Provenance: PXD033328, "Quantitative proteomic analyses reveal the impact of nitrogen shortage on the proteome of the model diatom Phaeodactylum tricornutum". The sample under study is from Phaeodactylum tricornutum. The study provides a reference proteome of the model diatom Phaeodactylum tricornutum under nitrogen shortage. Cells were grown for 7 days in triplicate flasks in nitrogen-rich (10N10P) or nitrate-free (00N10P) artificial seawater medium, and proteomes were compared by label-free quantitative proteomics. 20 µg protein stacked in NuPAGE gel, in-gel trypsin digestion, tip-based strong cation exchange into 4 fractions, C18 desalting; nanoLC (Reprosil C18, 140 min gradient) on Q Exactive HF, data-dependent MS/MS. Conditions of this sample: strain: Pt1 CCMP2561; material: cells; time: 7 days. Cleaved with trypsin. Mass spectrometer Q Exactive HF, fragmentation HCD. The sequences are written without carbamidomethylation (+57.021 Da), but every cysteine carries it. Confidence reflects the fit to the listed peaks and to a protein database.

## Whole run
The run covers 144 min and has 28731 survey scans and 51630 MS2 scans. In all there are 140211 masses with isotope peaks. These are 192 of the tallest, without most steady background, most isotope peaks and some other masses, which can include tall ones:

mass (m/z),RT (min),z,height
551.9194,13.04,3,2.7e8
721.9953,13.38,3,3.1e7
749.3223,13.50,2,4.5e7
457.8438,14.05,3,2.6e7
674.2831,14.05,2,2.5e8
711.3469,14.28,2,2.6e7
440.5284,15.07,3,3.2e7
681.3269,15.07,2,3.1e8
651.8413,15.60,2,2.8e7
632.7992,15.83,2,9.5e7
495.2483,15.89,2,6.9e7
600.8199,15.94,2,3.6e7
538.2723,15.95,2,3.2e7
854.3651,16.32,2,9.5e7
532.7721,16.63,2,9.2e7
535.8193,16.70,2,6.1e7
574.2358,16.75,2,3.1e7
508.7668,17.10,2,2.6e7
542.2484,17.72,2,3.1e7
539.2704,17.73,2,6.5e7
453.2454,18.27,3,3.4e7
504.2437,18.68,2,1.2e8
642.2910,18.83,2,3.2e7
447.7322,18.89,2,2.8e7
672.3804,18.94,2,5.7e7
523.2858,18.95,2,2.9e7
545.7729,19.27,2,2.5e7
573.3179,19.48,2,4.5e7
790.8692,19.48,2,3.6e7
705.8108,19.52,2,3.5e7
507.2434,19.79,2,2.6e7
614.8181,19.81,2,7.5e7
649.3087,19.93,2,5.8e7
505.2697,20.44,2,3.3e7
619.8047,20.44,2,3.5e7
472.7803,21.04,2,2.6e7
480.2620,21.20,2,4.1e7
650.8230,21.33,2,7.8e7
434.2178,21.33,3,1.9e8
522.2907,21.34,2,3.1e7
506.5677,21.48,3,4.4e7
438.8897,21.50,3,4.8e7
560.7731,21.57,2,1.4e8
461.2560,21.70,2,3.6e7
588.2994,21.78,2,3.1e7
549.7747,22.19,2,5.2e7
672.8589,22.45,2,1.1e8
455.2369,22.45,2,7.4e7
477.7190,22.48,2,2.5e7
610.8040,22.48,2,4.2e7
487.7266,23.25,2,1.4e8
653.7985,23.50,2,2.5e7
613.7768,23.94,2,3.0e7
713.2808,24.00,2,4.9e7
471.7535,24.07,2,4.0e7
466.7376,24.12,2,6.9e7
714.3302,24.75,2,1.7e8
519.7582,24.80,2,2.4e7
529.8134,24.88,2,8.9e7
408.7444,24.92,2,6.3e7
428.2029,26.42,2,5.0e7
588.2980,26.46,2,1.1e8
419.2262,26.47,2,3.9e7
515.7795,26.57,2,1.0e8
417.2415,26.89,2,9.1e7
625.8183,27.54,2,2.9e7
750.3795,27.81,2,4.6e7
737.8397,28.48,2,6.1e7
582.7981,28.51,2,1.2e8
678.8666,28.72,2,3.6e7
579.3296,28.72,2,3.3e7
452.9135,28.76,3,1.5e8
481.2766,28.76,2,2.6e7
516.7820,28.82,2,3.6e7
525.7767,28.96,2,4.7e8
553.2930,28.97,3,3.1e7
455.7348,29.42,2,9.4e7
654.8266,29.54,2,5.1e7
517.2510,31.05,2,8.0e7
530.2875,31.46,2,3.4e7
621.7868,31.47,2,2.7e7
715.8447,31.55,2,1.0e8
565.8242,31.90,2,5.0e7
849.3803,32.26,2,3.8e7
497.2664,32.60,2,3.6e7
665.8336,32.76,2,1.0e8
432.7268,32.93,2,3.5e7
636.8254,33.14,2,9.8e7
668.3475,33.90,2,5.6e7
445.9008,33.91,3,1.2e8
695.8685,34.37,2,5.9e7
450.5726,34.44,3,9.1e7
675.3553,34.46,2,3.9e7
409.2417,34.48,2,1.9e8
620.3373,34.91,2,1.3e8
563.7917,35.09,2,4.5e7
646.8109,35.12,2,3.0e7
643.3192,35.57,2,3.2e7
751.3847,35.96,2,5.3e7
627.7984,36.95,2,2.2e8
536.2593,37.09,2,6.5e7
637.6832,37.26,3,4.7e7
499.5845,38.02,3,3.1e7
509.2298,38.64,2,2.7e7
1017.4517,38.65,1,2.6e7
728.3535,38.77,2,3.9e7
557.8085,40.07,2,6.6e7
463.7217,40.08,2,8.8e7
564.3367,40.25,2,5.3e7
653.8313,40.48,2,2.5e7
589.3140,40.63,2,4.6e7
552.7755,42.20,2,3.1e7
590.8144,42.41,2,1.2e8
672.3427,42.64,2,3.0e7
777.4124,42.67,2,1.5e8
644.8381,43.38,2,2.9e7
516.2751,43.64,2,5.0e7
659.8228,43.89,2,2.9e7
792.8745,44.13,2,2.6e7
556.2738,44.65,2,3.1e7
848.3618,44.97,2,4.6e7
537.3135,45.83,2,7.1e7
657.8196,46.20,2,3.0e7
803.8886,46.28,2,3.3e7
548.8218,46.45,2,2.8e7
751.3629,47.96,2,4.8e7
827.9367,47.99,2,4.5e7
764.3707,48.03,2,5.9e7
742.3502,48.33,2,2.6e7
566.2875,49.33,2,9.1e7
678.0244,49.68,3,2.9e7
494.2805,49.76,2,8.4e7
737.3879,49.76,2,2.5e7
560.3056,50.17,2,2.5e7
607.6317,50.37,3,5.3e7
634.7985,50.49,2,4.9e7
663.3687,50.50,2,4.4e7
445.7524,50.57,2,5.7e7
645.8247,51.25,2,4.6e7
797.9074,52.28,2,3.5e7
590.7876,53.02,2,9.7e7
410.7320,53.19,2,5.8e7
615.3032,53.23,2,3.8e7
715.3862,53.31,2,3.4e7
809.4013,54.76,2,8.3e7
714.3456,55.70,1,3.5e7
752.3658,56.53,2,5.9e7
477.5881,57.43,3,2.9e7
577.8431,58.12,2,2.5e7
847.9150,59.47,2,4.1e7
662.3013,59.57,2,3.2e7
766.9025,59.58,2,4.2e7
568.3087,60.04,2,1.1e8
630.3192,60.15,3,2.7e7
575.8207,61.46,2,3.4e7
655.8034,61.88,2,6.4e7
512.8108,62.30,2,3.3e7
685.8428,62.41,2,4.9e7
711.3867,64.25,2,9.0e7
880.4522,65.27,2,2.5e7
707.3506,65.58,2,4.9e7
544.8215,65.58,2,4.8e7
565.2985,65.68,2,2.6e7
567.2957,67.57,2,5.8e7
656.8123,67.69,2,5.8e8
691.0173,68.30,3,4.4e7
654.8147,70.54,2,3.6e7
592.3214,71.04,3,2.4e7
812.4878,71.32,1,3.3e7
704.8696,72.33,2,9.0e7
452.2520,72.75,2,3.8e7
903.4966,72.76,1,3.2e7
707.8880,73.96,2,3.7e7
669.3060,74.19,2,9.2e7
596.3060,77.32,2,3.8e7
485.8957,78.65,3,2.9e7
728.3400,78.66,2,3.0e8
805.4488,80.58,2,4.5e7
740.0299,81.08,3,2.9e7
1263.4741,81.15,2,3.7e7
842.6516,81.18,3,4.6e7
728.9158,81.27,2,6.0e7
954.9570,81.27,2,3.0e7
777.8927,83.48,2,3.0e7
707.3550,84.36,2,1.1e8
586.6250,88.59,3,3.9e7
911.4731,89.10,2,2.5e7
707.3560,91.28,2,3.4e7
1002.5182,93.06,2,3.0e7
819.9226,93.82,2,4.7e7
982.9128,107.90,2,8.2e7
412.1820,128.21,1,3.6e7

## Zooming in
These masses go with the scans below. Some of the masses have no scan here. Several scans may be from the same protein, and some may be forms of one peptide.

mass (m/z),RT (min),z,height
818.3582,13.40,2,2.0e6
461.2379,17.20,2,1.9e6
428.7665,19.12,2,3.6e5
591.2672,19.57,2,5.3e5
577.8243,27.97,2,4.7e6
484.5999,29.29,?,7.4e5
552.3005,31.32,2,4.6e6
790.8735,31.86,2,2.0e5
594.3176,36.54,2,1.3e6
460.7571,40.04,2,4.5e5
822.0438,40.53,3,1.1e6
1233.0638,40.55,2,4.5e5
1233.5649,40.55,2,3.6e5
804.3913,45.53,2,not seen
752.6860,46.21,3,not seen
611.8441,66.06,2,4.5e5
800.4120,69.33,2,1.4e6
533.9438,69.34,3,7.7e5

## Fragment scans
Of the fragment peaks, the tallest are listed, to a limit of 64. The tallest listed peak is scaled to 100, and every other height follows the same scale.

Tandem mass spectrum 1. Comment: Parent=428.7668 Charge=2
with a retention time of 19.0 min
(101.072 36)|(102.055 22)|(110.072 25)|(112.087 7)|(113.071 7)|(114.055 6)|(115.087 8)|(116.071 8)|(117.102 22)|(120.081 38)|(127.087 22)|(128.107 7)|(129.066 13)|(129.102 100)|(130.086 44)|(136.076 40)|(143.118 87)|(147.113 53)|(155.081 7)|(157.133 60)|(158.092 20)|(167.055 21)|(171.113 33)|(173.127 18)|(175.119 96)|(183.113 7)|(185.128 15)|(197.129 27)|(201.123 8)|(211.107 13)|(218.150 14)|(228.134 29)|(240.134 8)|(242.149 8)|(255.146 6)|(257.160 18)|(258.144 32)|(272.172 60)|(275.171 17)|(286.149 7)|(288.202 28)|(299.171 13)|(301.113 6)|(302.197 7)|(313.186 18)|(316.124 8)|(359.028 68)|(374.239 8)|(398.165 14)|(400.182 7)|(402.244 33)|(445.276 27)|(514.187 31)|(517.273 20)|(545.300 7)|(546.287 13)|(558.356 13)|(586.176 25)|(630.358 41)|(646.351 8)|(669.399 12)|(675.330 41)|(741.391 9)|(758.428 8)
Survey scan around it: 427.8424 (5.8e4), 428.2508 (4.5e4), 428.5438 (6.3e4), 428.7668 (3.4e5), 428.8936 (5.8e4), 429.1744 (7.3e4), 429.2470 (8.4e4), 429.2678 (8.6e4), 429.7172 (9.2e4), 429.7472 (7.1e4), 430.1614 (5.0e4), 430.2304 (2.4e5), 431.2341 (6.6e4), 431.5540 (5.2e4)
Candidates:
* AVQLAVQK, 0.99
Ions assigned: y(1) (147.113) | y(2) (275.171) | y(3) (374.239) | y(4) (445.276) | y(5) (558.356) | b(2) (171.113) | b(3) (299.171) | y(1)-H2O (129.102) | y(1)-NH3 (130.086) | y(2)-H2O (257.160) | y(2)-NH3 (258.144) | a(2) (143.118) | int. QLA (313.186) | imm. Q (101.072)

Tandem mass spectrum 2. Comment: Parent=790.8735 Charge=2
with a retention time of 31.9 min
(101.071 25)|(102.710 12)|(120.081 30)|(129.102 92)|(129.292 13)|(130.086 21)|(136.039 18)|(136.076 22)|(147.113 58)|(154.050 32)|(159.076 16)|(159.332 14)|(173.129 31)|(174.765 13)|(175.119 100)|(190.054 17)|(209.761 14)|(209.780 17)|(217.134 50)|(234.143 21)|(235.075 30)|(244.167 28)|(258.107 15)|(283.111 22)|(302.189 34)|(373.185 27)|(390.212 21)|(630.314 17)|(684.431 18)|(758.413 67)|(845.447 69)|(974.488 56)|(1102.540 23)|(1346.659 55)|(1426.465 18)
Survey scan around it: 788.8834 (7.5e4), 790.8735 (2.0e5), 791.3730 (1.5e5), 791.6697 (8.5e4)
Candidates:
* SM[+15.9949]PFQESPSLQGTR, 0.90
Ions assigned: y(1) (175.119) | y(7) (758.413) | y(8) (845.447) | y(9) (974.488) | y(10) (1102.540) | y(12) (1346.659) | b(2) (235.075) | int. PFQ (373.185) | imm. Q (101.071) | imm. F (120.081)

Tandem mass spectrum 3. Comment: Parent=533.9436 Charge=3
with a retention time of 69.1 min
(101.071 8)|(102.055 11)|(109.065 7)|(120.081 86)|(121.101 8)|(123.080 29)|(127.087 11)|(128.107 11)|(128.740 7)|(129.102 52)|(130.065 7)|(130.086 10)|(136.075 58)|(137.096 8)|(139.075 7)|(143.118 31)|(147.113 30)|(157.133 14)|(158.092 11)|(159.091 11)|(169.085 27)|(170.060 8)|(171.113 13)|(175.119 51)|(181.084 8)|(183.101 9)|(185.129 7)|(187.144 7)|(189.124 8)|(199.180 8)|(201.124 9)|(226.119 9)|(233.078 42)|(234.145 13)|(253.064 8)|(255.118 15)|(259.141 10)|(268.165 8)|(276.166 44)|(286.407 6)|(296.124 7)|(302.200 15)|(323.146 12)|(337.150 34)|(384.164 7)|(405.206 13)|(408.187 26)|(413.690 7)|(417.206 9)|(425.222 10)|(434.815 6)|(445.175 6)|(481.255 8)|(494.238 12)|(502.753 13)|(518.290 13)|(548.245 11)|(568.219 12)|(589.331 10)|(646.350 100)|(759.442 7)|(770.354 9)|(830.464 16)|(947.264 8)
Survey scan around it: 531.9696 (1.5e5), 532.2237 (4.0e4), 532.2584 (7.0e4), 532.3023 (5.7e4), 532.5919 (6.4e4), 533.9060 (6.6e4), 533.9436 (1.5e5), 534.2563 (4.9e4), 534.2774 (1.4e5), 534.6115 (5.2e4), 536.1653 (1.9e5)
Candidates:
* EPQACALAIGALETR, 0.99
Ions assigned: y(1) (175.119) | y(2) (276.166) | y(3) (405.206) | y(4) (518.290) | y(5) (589.331) | y(6) (646.350) | y(7) (759.442) | y(8) (830.464) | b(7) (770.354) | y(1)-NH3 (158.092) | y(2)-NH3 (259.141) | b(3)-H2O (337.150) | b(4)-H2O (408.187) | b(5)-H2O (568.219) | a(1) (102.055) | imm. Q (101.071)

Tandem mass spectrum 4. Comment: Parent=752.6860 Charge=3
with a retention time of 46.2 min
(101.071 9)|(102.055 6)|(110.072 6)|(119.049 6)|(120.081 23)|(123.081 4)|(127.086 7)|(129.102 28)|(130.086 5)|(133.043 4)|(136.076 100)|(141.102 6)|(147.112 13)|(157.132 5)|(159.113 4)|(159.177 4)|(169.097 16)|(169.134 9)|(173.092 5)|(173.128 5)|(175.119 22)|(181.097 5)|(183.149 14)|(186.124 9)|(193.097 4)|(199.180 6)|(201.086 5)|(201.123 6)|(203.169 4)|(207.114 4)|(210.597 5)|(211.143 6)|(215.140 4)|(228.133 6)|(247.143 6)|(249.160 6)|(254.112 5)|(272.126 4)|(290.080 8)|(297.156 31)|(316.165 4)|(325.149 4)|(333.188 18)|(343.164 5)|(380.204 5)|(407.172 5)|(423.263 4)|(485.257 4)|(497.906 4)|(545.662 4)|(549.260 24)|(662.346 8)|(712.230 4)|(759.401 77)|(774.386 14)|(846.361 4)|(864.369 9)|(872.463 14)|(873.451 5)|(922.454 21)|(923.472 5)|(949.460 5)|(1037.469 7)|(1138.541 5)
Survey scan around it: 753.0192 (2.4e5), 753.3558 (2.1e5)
Candidates:
* SSPAQPVSGSGYTDYPLSESAR, 0.90
Ions assigned: y(1) (175.119) | y(3) (333.188) | y(5) (549.260) | y(6) (662.346) | y(7) (759.401) | y(7)++ (380.204) | y(8) (922.454) | y(10) (1138.541) | b(3) (272.126) | b(4) (343.164) | y(3)-NH3 (316.165) | b(3)-H2O (254.112) | b(4)-H2O (325.149) | int. PA-CO (141.102) | int. PA (169.097) | int. LS-CO (173.128) | int. PL-CO (183.149) | int. LS (201.123) | int. PL (211.143) | int. PAQ (297.156) | imm. Q (101.071) | imm. E (102.055) | imm. Y (136.076)

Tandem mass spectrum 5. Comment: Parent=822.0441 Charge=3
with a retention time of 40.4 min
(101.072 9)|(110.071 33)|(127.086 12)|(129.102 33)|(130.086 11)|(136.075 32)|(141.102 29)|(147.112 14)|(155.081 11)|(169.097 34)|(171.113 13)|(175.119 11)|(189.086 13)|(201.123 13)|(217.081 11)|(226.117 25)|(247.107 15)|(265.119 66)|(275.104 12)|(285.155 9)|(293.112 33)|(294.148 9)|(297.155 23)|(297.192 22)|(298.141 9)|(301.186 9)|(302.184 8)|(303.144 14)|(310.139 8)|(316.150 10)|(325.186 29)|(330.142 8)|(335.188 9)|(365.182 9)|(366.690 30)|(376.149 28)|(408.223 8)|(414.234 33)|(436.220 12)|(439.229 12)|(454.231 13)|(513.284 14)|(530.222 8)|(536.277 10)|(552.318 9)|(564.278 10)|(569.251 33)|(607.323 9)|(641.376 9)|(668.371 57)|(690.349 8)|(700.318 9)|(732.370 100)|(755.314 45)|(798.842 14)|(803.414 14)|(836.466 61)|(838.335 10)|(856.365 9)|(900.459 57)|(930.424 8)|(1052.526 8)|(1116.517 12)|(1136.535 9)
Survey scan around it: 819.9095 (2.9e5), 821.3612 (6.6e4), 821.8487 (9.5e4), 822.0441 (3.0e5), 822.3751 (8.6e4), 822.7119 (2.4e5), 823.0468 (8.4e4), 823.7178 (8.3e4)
Candidates:
* EYTPGAVEDADTVDTPAPAQAAM[+15.9949]K, 0.90
Ions assigned: y(1) (147.112) | y(2) (294.148) | y(3) (365.182) | y(4) (436.220) | y(5) (564.278) | y(7) (732.370) | y(7)++ (366.690) | y(8) (803.414) | y(9) (900.459) | y(11) (1116.517) | b(2) (293.112) | y(1)-H2O (129.102) | y(1)-NH3 (130.086) | y(3)-CH4SO (301.186) | y(7)-CH4SO (668.371) | y(11)-CH4SO (1052.526) | b(2)-H2O (275.104) | b(3)-H2O (376.149) | b(5)-H2O (530.222) | b(7)-H2O (700.318) | a(2) (265.119) | int. PGA (226.117) | int. PAQ (297.155) | int. DTV-H2O (298.141) | int. DTV (316.150) | int. PGAV (325.186) | int. PAQAA (439.229) | int. PGAVE (454.231) | int. PAPAQA (536.277) | int. PGAVED (569.251) | imm. Q (101.072) | imm. Y (136.075)

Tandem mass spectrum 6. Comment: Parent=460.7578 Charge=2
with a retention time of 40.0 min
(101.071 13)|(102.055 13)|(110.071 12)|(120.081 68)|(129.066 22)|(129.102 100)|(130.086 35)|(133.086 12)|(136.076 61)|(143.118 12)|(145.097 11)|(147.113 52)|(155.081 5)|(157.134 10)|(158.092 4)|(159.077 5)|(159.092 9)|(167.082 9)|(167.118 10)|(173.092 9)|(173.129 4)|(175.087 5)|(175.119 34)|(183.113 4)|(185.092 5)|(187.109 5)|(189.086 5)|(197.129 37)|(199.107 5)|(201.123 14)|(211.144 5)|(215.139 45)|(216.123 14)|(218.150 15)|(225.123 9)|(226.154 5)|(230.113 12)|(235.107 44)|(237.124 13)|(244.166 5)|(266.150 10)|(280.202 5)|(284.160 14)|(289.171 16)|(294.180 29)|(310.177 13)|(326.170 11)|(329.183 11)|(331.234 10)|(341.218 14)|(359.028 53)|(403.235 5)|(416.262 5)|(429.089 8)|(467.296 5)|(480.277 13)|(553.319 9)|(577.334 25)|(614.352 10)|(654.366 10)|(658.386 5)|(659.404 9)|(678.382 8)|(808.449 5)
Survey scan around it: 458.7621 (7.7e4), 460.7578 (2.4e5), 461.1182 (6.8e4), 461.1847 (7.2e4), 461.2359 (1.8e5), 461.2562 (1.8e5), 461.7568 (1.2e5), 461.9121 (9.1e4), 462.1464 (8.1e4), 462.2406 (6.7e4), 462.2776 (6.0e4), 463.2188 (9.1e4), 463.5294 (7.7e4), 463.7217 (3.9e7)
Candidates:
* TPELLYGK, 0.25
Ions assigned: y(1) (147.113) | y(4) (480.277) | b(2) (199.107) | y(1)-H2O (129.102) | y(1)-NH3 (130.086) | y(2)-NH3 (187.109) | imm. E (102.055) | imm. Y (136.076)

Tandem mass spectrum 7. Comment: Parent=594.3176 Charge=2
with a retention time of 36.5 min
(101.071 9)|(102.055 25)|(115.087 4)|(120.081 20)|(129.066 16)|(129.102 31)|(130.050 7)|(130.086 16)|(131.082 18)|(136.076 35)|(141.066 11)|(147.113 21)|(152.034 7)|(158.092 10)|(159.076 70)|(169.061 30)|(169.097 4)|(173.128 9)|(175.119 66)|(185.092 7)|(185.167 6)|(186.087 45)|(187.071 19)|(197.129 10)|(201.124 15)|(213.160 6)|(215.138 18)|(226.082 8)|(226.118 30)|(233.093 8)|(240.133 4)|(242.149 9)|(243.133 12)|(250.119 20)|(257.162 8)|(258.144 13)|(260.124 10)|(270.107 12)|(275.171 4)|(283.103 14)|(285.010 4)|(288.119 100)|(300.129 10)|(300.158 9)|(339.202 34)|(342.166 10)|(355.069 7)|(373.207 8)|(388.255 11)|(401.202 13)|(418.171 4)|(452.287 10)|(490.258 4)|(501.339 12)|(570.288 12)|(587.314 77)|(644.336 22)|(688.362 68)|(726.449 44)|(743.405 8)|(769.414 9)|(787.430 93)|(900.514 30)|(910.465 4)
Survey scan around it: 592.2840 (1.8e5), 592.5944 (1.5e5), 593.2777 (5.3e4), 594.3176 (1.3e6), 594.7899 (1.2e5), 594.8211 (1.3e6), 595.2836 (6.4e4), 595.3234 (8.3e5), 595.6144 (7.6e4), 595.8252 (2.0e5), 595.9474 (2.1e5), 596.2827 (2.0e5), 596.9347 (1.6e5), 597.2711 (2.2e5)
Candidates:
* TGEIVTPSLDR, 0.99
Ions assigned: y(1) (175.119) | y(4) (490.258) | y(5) (587.314) | y(6) (688.362) | y(7) (787.430) | y(8) (900.514) | b(2) (159.076) | b(3) (288.119) | b(4) (401.202) | y(1)-NH3 (158.092) | y(5)-NH3 (570.288) | y(7)-H2O (769.414) | b(2)-H2O (141.066) | b(3)-H2O (270.107) | a(2) (131.082) | a(3) (260.124) | a(4) (373.207) | int. GE-H2O (169.061) | int. VT-CO (173.128) | int. PS (185.092) | int. IV-CO (185.167) | int. GE (187.071) | int. VT (201.124) | int. IV (213.160) | int. EI-CO (215.138) | int. EI (243.133) | imm. E (102.055)

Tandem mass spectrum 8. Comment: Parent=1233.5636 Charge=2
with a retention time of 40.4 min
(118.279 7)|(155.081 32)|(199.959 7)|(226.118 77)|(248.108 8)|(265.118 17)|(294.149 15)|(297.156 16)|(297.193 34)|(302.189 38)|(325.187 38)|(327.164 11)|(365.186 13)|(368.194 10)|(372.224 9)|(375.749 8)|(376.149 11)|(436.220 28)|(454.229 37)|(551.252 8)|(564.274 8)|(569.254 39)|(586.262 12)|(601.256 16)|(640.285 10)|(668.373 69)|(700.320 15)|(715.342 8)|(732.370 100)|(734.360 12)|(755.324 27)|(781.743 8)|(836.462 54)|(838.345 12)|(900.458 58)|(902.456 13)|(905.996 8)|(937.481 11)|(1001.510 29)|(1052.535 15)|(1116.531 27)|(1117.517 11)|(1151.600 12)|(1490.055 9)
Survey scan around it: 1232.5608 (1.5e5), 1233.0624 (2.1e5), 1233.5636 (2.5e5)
Candidates:
* EYTPGAVEDADTVDTPAPAQAAM[+15.9949]K as its M+2 isotope, 0.90
Ions assigned: y(2) (294.149) | y(3) (365.186) | y(4) (436.220) | y(5) (564.274) | y(7) (732.370) | y(9) (900.458) | y(10) (1001.510) | y(11) (1116.531) | y(4)-CH4SO (372.224) | y(7)-CH4SO (668.373) | y(7)-NH3 (715.342) | y(9)-CH4SO (836.462) | y(11)-CH4SO (1052.535) | y(12)-CH4SO (1151.600) | b(3)-H2O (376.149) | b(6)-H2O (601.256) | b(7)-H2O (700.320) | a(2) (265.118) | int. PGA (226.118) | int. PAQ (297.156) | int. PGAV (325.187) | int. TPGA (327.164) | int. APAQ (368.194) | int. PGAVE (454.229) | int. PGAVED (569.254) | int. PAQAAM[+15.9949] (586.262)

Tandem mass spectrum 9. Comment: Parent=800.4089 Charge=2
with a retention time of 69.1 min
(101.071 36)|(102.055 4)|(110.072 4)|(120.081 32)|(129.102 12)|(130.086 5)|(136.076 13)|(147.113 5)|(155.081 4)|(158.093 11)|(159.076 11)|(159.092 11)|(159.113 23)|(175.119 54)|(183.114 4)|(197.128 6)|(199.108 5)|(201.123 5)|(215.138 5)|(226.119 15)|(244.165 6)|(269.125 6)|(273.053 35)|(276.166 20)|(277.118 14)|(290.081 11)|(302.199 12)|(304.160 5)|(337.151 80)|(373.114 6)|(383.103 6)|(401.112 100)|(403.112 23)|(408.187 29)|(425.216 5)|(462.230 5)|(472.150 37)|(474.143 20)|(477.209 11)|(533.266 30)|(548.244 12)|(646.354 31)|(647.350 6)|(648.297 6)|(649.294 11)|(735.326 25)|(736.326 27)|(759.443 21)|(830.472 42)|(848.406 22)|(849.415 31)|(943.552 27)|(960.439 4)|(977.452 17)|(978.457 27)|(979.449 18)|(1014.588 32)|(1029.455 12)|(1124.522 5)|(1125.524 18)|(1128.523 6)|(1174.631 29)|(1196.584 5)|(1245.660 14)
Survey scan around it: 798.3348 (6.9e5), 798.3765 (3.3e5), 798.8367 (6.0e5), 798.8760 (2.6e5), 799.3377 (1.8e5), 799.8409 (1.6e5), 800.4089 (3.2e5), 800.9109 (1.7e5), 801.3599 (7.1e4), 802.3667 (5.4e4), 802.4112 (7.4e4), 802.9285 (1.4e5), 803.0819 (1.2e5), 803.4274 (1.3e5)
The same neutral mass as scan 3, at another charge and at about the same time. Recurring here: scan 3's y(1), y(2), y(6), y(7) and y(8).
Candidates:
* EPQACALAIGALETR, 0.99
Ions assigned: y(1) (175.119) | y(2) (276.166) | y(6) (646.354) | y(7) (759.443) | y(8) (830.472) | y(9) (943.552) | y(10) (1014.588) | y(11) (1174.631) | y(12) (1245.660) | y(1)-NH3 (158.093) | b(3)-H2O (337.151) | b(4)-H2O (408.187) | a(1) (102.055) | a(2) (199.108) | imm. Q (101.071)

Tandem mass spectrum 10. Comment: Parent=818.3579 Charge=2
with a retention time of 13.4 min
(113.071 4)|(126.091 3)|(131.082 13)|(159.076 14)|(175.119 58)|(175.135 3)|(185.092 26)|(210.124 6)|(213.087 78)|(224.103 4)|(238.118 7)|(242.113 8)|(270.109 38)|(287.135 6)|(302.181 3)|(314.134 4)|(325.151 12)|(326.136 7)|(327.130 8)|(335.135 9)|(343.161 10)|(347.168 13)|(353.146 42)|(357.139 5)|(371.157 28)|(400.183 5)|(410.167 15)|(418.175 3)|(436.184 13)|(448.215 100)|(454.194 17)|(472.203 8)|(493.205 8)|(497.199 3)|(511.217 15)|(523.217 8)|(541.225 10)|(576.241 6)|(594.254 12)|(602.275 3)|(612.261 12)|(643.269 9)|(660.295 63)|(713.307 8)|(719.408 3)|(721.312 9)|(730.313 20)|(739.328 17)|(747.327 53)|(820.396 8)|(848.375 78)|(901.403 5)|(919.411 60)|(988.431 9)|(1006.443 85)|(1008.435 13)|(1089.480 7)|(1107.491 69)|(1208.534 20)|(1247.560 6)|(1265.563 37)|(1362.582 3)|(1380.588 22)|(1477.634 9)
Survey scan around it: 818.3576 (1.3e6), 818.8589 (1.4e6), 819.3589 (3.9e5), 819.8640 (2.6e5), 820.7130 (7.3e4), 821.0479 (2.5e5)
Candidates:
* GTPDGTTSATSPDTGDR, 0.99
Ions assigned: y(1) (175.119) | y(3) (347.168) | y(4) (448.215) | y(6) (660.295) | y(7) (747.327) | y(8) (848.375) | y(9) (919.411) | y(10) (1006.443) | y(11) (1107.491) | y(12) (1208.534) | y(13) (1265.563) | y(14) (1380.588) | y(15) (1477.634) | y(15)++ (739.328) | b(2) (159.076) | b(4) (371.157) | y(6)-NH3 (643.269) | y(9)-H2O (901.403) | y(10)-H2O (988.431) | y(11)-H2O (1089.480) | y(13)-H2O (1247.560) | y(14)-H2O (1362.582) | b(3)-H2O (238.118) | b(4)-H2O (353.146) | b(5)-H2O (410.167) | b(6)-H2O (511.217) | b(7)-H2O (612.261) | a(2) (131.082) | a(4) (343.161) | int. SP (185.092) | int. PD (213.087) | int. PDG (270.109) | int. TPD (314.134) | int. PDGTT (472.203)

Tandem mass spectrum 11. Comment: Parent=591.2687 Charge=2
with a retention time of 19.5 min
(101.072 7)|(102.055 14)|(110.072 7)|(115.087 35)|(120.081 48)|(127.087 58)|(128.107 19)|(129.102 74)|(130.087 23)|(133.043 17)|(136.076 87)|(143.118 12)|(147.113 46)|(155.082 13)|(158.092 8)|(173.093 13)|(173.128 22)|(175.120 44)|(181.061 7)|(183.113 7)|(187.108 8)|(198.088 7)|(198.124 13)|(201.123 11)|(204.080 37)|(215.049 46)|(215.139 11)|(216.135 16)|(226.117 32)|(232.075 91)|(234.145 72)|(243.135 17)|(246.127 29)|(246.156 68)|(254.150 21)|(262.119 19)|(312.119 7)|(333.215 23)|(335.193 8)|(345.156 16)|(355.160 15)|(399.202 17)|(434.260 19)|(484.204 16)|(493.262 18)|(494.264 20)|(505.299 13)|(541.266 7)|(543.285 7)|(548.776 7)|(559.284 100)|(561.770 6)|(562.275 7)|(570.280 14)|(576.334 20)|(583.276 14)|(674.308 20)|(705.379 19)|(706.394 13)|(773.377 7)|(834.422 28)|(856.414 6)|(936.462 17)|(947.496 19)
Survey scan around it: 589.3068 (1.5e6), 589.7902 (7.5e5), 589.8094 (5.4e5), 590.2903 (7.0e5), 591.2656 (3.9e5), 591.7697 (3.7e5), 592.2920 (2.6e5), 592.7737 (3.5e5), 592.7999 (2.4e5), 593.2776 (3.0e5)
Candidates:
* FNM[+15.9949]VDPTDAR, 0.99
Ions assigned: y(1) (175.120) | y(2) (246.156) | y(5) (559.284) | y(6) (674.308) | y(7) (773.377) | b(2) (262.119) | y(1)-NH3 (158.092) | y(8)-CH4SO (856.414) | b(3)-CH4SO (345.156) | imm. F (120.081)
Another precursor seems to contribute: ACLEEAATVSK/2 at m/z 589.79, with y(1) (147.113) | b(2) (232.075) | y(2) (234.145) | y(3) (333.215) | y(4) (434.260) | y(5) (505.299) | y(6) (576.334) | y(7) (705.379) | y(8) (834.422)

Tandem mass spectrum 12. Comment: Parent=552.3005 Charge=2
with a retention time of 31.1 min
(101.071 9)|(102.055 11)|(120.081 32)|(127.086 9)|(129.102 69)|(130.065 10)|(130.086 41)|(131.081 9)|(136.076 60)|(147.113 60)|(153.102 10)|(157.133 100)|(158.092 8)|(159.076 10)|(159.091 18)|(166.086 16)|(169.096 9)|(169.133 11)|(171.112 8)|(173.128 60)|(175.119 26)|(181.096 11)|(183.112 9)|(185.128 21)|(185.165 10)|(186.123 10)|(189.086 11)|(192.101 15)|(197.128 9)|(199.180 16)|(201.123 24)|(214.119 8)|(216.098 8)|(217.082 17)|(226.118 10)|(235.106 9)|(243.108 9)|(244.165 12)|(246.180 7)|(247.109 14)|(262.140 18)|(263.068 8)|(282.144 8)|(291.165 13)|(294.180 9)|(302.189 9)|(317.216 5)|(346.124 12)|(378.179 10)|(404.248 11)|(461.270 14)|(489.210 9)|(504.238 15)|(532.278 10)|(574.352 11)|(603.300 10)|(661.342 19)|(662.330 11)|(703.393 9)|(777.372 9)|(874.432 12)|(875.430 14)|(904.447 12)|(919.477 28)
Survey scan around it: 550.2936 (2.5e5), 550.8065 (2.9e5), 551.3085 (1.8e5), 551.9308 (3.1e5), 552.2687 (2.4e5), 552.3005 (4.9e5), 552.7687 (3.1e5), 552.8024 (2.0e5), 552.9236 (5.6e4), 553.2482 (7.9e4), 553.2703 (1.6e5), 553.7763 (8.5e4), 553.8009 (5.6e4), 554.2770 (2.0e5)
Candidates:
* AISEELGSAVK, 0.99
Ions assigned: y(1) (147.113) | y(2) (246.180) | y(3) (317.216) | y(4) (404.248) | y(5) (461.270) | y(6) (574.352) | y(7) (703.393) | y(9) (919.477) | b(2) (185.128) | y(1)-H2O (129.102) | y(1)-NH3 (130.086) | a(2) (157.133) | a(3) (244.165) | int. GSA (216.098) | int. SEE (346.124) | imm. E (102.055)

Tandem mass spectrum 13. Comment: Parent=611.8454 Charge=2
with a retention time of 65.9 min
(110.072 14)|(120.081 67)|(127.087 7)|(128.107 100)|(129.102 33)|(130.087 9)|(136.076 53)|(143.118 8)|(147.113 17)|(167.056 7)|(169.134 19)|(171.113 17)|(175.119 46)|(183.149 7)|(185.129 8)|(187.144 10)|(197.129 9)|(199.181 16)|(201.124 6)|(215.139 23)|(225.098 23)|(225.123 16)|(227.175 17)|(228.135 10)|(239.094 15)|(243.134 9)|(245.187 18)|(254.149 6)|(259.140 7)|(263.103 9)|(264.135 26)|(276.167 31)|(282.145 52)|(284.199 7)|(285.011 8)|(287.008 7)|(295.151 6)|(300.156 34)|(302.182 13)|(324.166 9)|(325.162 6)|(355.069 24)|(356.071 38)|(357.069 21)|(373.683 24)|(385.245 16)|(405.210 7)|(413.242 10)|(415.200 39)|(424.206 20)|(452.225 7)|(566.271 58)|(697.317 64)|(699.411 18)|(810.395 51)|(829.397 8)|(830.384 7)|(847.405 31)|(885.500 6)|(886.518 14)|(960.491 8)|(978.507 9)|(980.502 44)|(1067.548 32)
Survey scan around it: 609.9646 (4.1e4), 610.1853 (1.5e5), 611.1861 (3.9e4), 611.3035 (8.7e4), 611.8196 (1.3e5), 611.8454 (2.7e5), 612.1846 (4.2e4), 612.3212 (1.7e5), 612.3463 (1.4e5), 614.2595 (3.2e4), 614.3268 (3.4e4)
Candidates:
* SHVQNPTTLLL, 0.99
Ions assigned: y(2) (245.187) | b(2) (225.098) | b(3) (324.166) | b(4) (452.225) | b(5) (566.271) | b(9) (978.507) | y(2)-H2O (227.175) | b(7)-H2O++ (373.683) | b(8)-H2O (847.405) | b(8)-H2O++ (424.206) | b(9)-H2O (960.491) | imm. H (110.072)

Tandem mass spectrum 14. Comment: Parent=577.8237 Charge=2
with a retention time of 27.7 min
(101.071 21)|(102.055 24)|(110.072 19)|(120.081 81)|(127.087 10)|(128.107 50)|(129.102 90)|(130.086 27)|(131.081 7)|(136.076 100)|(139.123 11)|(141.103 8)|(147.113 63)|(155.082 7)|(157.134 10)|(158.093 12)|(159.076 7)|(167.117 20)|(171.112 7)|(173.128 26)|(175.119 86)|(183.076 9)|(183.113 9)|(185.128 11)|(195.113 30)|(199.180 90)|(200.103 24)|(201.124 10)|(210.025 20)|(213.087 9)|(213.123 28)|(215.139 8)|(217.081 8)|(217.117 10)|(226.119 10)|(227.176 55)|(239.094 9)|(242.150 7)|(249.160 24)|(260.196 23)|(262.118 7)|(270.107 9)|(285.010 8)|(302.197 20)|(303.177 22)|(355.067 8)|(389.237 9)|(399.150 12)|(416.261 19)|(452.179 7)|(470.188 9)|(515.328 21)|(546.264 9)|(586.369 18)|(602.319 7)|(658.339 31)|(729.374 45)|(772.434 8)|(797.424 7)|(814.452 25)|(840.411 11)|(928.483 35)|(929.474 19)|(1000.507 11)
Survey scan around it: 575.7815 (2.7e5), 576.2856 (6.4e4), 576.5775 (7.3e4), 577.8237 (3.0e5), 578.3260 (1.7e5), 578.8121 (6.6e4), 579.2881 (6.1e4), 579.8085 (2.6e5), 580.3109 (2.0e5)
Candidates:
* ILAQAGPDEIK, 0.99
Ions assigned: y(1) (147.113) | y(2) (260.196) | y(3) (389.237) | y(6) (658.339) | y(7) (729.374) | y(9) (928.483) | b(2) (227.176) | y(1)-H2O (129.102) | y(1)-NH3 (130.086) | y(8)-NH3 (840.411) | a(2) (199.180) | int. AGP (226.119) | int. GPD (270.107) | int. GPDE (399.150) | imm. Q (101.071) | imm. E (102.055)

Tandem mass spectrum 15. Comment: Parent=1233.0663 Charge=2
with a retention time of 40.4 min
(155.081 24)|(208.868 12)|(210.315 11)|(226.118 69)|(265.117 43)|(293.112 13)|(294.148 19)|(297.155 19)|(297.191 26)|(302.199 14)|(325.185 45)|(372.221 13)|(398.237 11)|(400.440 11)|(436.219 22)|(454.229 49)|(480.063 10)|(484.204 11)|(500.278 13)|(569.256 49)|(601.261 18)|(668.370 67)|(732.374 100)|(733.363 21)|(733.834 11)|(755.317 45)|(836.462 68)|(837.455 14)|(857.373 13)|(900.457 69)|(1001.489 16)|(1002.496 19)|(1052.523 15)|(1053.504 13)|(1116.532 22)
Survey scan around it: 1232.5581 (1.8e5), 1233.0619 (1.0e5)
Candidates:
* EYTPGAVEDADTVDTPAPAQAAM[+15.9949]K as its M+1 isotope, 0.90
Ions assigned: y(2) (294.148) | y(4) (436.219) | y(7) (732.374) | y(9) (900.457) | y(11) (1116.532) | b(2) (293.112) | y(4)-CH4SO (372.221) | y(5)-CH4SO (500.278) | y(7)-CH4SO (668.370) | y(9)-CH4SO (836.462) | b(6)-H2O (601.261) | a(2) (265.117) | int. PGA (226.118) | int. PAQ (297.155) | int. PGAV (325.185) | int. PGAVE (454.229) | int. PGAVED (569.256)

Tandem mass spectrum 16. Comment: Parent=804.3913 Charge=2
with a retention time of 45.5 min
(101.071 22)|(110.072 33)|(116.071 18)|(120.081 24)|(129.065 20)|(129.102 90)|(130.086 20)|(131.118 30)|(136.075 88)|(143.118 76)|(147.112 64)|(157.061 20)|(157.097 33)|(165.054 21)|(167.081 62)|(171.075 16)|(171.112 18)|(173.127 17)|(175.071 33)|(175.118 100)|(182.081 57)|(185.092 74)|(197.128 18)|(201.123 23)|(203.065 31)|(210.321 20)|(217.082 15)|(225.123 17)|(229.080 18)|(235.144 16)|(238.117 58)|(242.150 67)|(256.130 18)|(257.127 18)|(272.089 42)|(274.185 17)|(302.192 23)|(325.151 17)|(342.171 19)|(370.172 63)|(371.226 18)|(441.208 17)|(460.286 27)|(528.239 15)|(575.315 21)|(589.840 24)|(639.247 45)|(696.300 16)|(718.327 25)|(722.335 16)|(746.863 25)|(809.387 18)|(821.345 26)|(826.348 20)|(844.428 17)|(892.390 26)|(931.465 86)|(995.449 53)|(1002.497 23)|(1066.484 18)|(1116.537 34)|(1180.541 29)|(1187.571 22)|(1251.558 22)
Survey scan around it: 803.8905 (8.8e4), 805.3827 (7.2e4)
Candidates:
* AVPSANASWM[+15.9949]DSVVR as its M+2 isotope, 0.99
Ions assigned: y(1) (175.118) | y(2) (274.185) | y(4) (460.286) | y(5) (575.315) | y(6) (722.335) | y(8) (995.449) | y(9) (1066.484) | y(10) (1180.541) | y(11) (1251.558) | y(13)++ (718.327) | b(2) (171.112) | y(7)-CH4SO (844.428) | y(9)-CH4SO (1002.497) | y(10)-CH4SO (1116.537) | y(11)-CH4SO (1187.571) | a(2) (143.118)

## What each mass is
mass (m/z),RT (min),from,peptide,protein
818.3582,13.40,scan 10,GTPDGTTSATSPDTGDR,Dihydrolipoamide acetyltransferase component of pyruvate dehydrogenase complex (B7FP61)
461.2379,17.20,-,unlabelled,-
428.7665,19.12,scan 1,AVQLAVQK,Branched-chain-amino-acid aminotransferase (A0A8J9TU29)
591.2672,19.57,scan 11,FNM[+15.9949]VDPTDAR,FYVE-type domain-containing protein (A0A8J9T6C5)
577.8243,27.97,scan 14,ILAQAGPDEIK,Dihydrolipoamide acetyltransferase component of pyruvate dehydrogenase complex (B7FP61)
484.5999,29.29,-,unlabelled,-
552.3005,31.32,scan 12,AISEELGSAVK,Dihydrolipoamide acetyltransferase component of pyruvate dehydrogenase complex (B7FP61)
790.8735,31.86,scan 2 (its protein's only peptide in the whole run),SM[+15.9949]PFQESPSLQGTR,Ubiquitin carboxyl-terminal hydrolase (E2E6S2) (rests on one peptide)
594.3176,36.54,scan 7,TGEIVTPSLDR,Branched-chain-amino-acid aminotransferase (A0A8J9TU29)
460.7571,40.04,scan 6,TPELLYGK (only a guess),"FYVE-type domain-containing protein (A0A8J9T6C5), if the peptide is right"
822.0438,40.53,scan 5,EYTPGAVEDADTVDTPAPAQAAM[+15.9949]K,Dihydrolipoamide acetyltransferase component of pyruvate dehydrogenase complex (B7FP61)
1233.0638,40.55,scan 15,EYTPGAVEDADTVDTPAPAQAAM[+15.9949]K as its M+1 isotope,Dihydrolipoamide acetyltransferase component of pyruvate dehydrogenase complex (B7FP61)
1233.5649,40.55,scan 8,EYTPGAVEDADTVDTPAPAQAAM[+15.9949]K as its M+2 isotope,Dihydrolipoamide acetyltransferase component of pyruvate dehydrogenase complex (B7FP61)
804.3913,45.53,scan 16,AVPSANASWM[+15.9949]DSVVR as its M+2 isotope,Dihydrolipoamide acetyltransferase component of pyruvate dehydrogenase complex (B7FP61)
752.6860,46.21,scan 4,SSPAQPVSGSGYTDYPLSESAR,Dihydrolipoamide acetyltransferase component of pyruvate dehydrogenase complex (B7FP61)
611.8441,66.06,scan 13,SHVQNPTTLLL,Dihydrolipoamide acetyltransferase component of pyruvate dehydrogenase complex (B7FP61)
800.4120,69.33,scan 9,EPQACALAIGALETR,Dihydrolipoamide acetyltransferase component of pyruvate dehydrogenase complex (B7FP61)
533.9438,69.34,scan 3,EPQACALAIGALETR,Dihydrolipoamide acetyltransferase component of pyruvate dehydrogenase complex (B7FP61)

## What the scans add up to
- Scans 1 and 7: 2 peptides of Branched-chain-amino-acid aminotransferase (PTTT1_LOCUS39446, A0A8J9TU29). These scans cover residues 122-129 and 262-272 of its 284 residues.
- Scans 3, 4, 5, 8, 9, 10, 12, 13, 14, 15 and 16: 8 peptides of Dihydrolipoamide acetyltransferase component of pyruvate dehydrogenase complex (DHLTA_1, B7FP61). These scans cover residues 109-119, 175-191, 228-273, 333-347, 379-389, 424-438 and 482-492 of its 492 residues.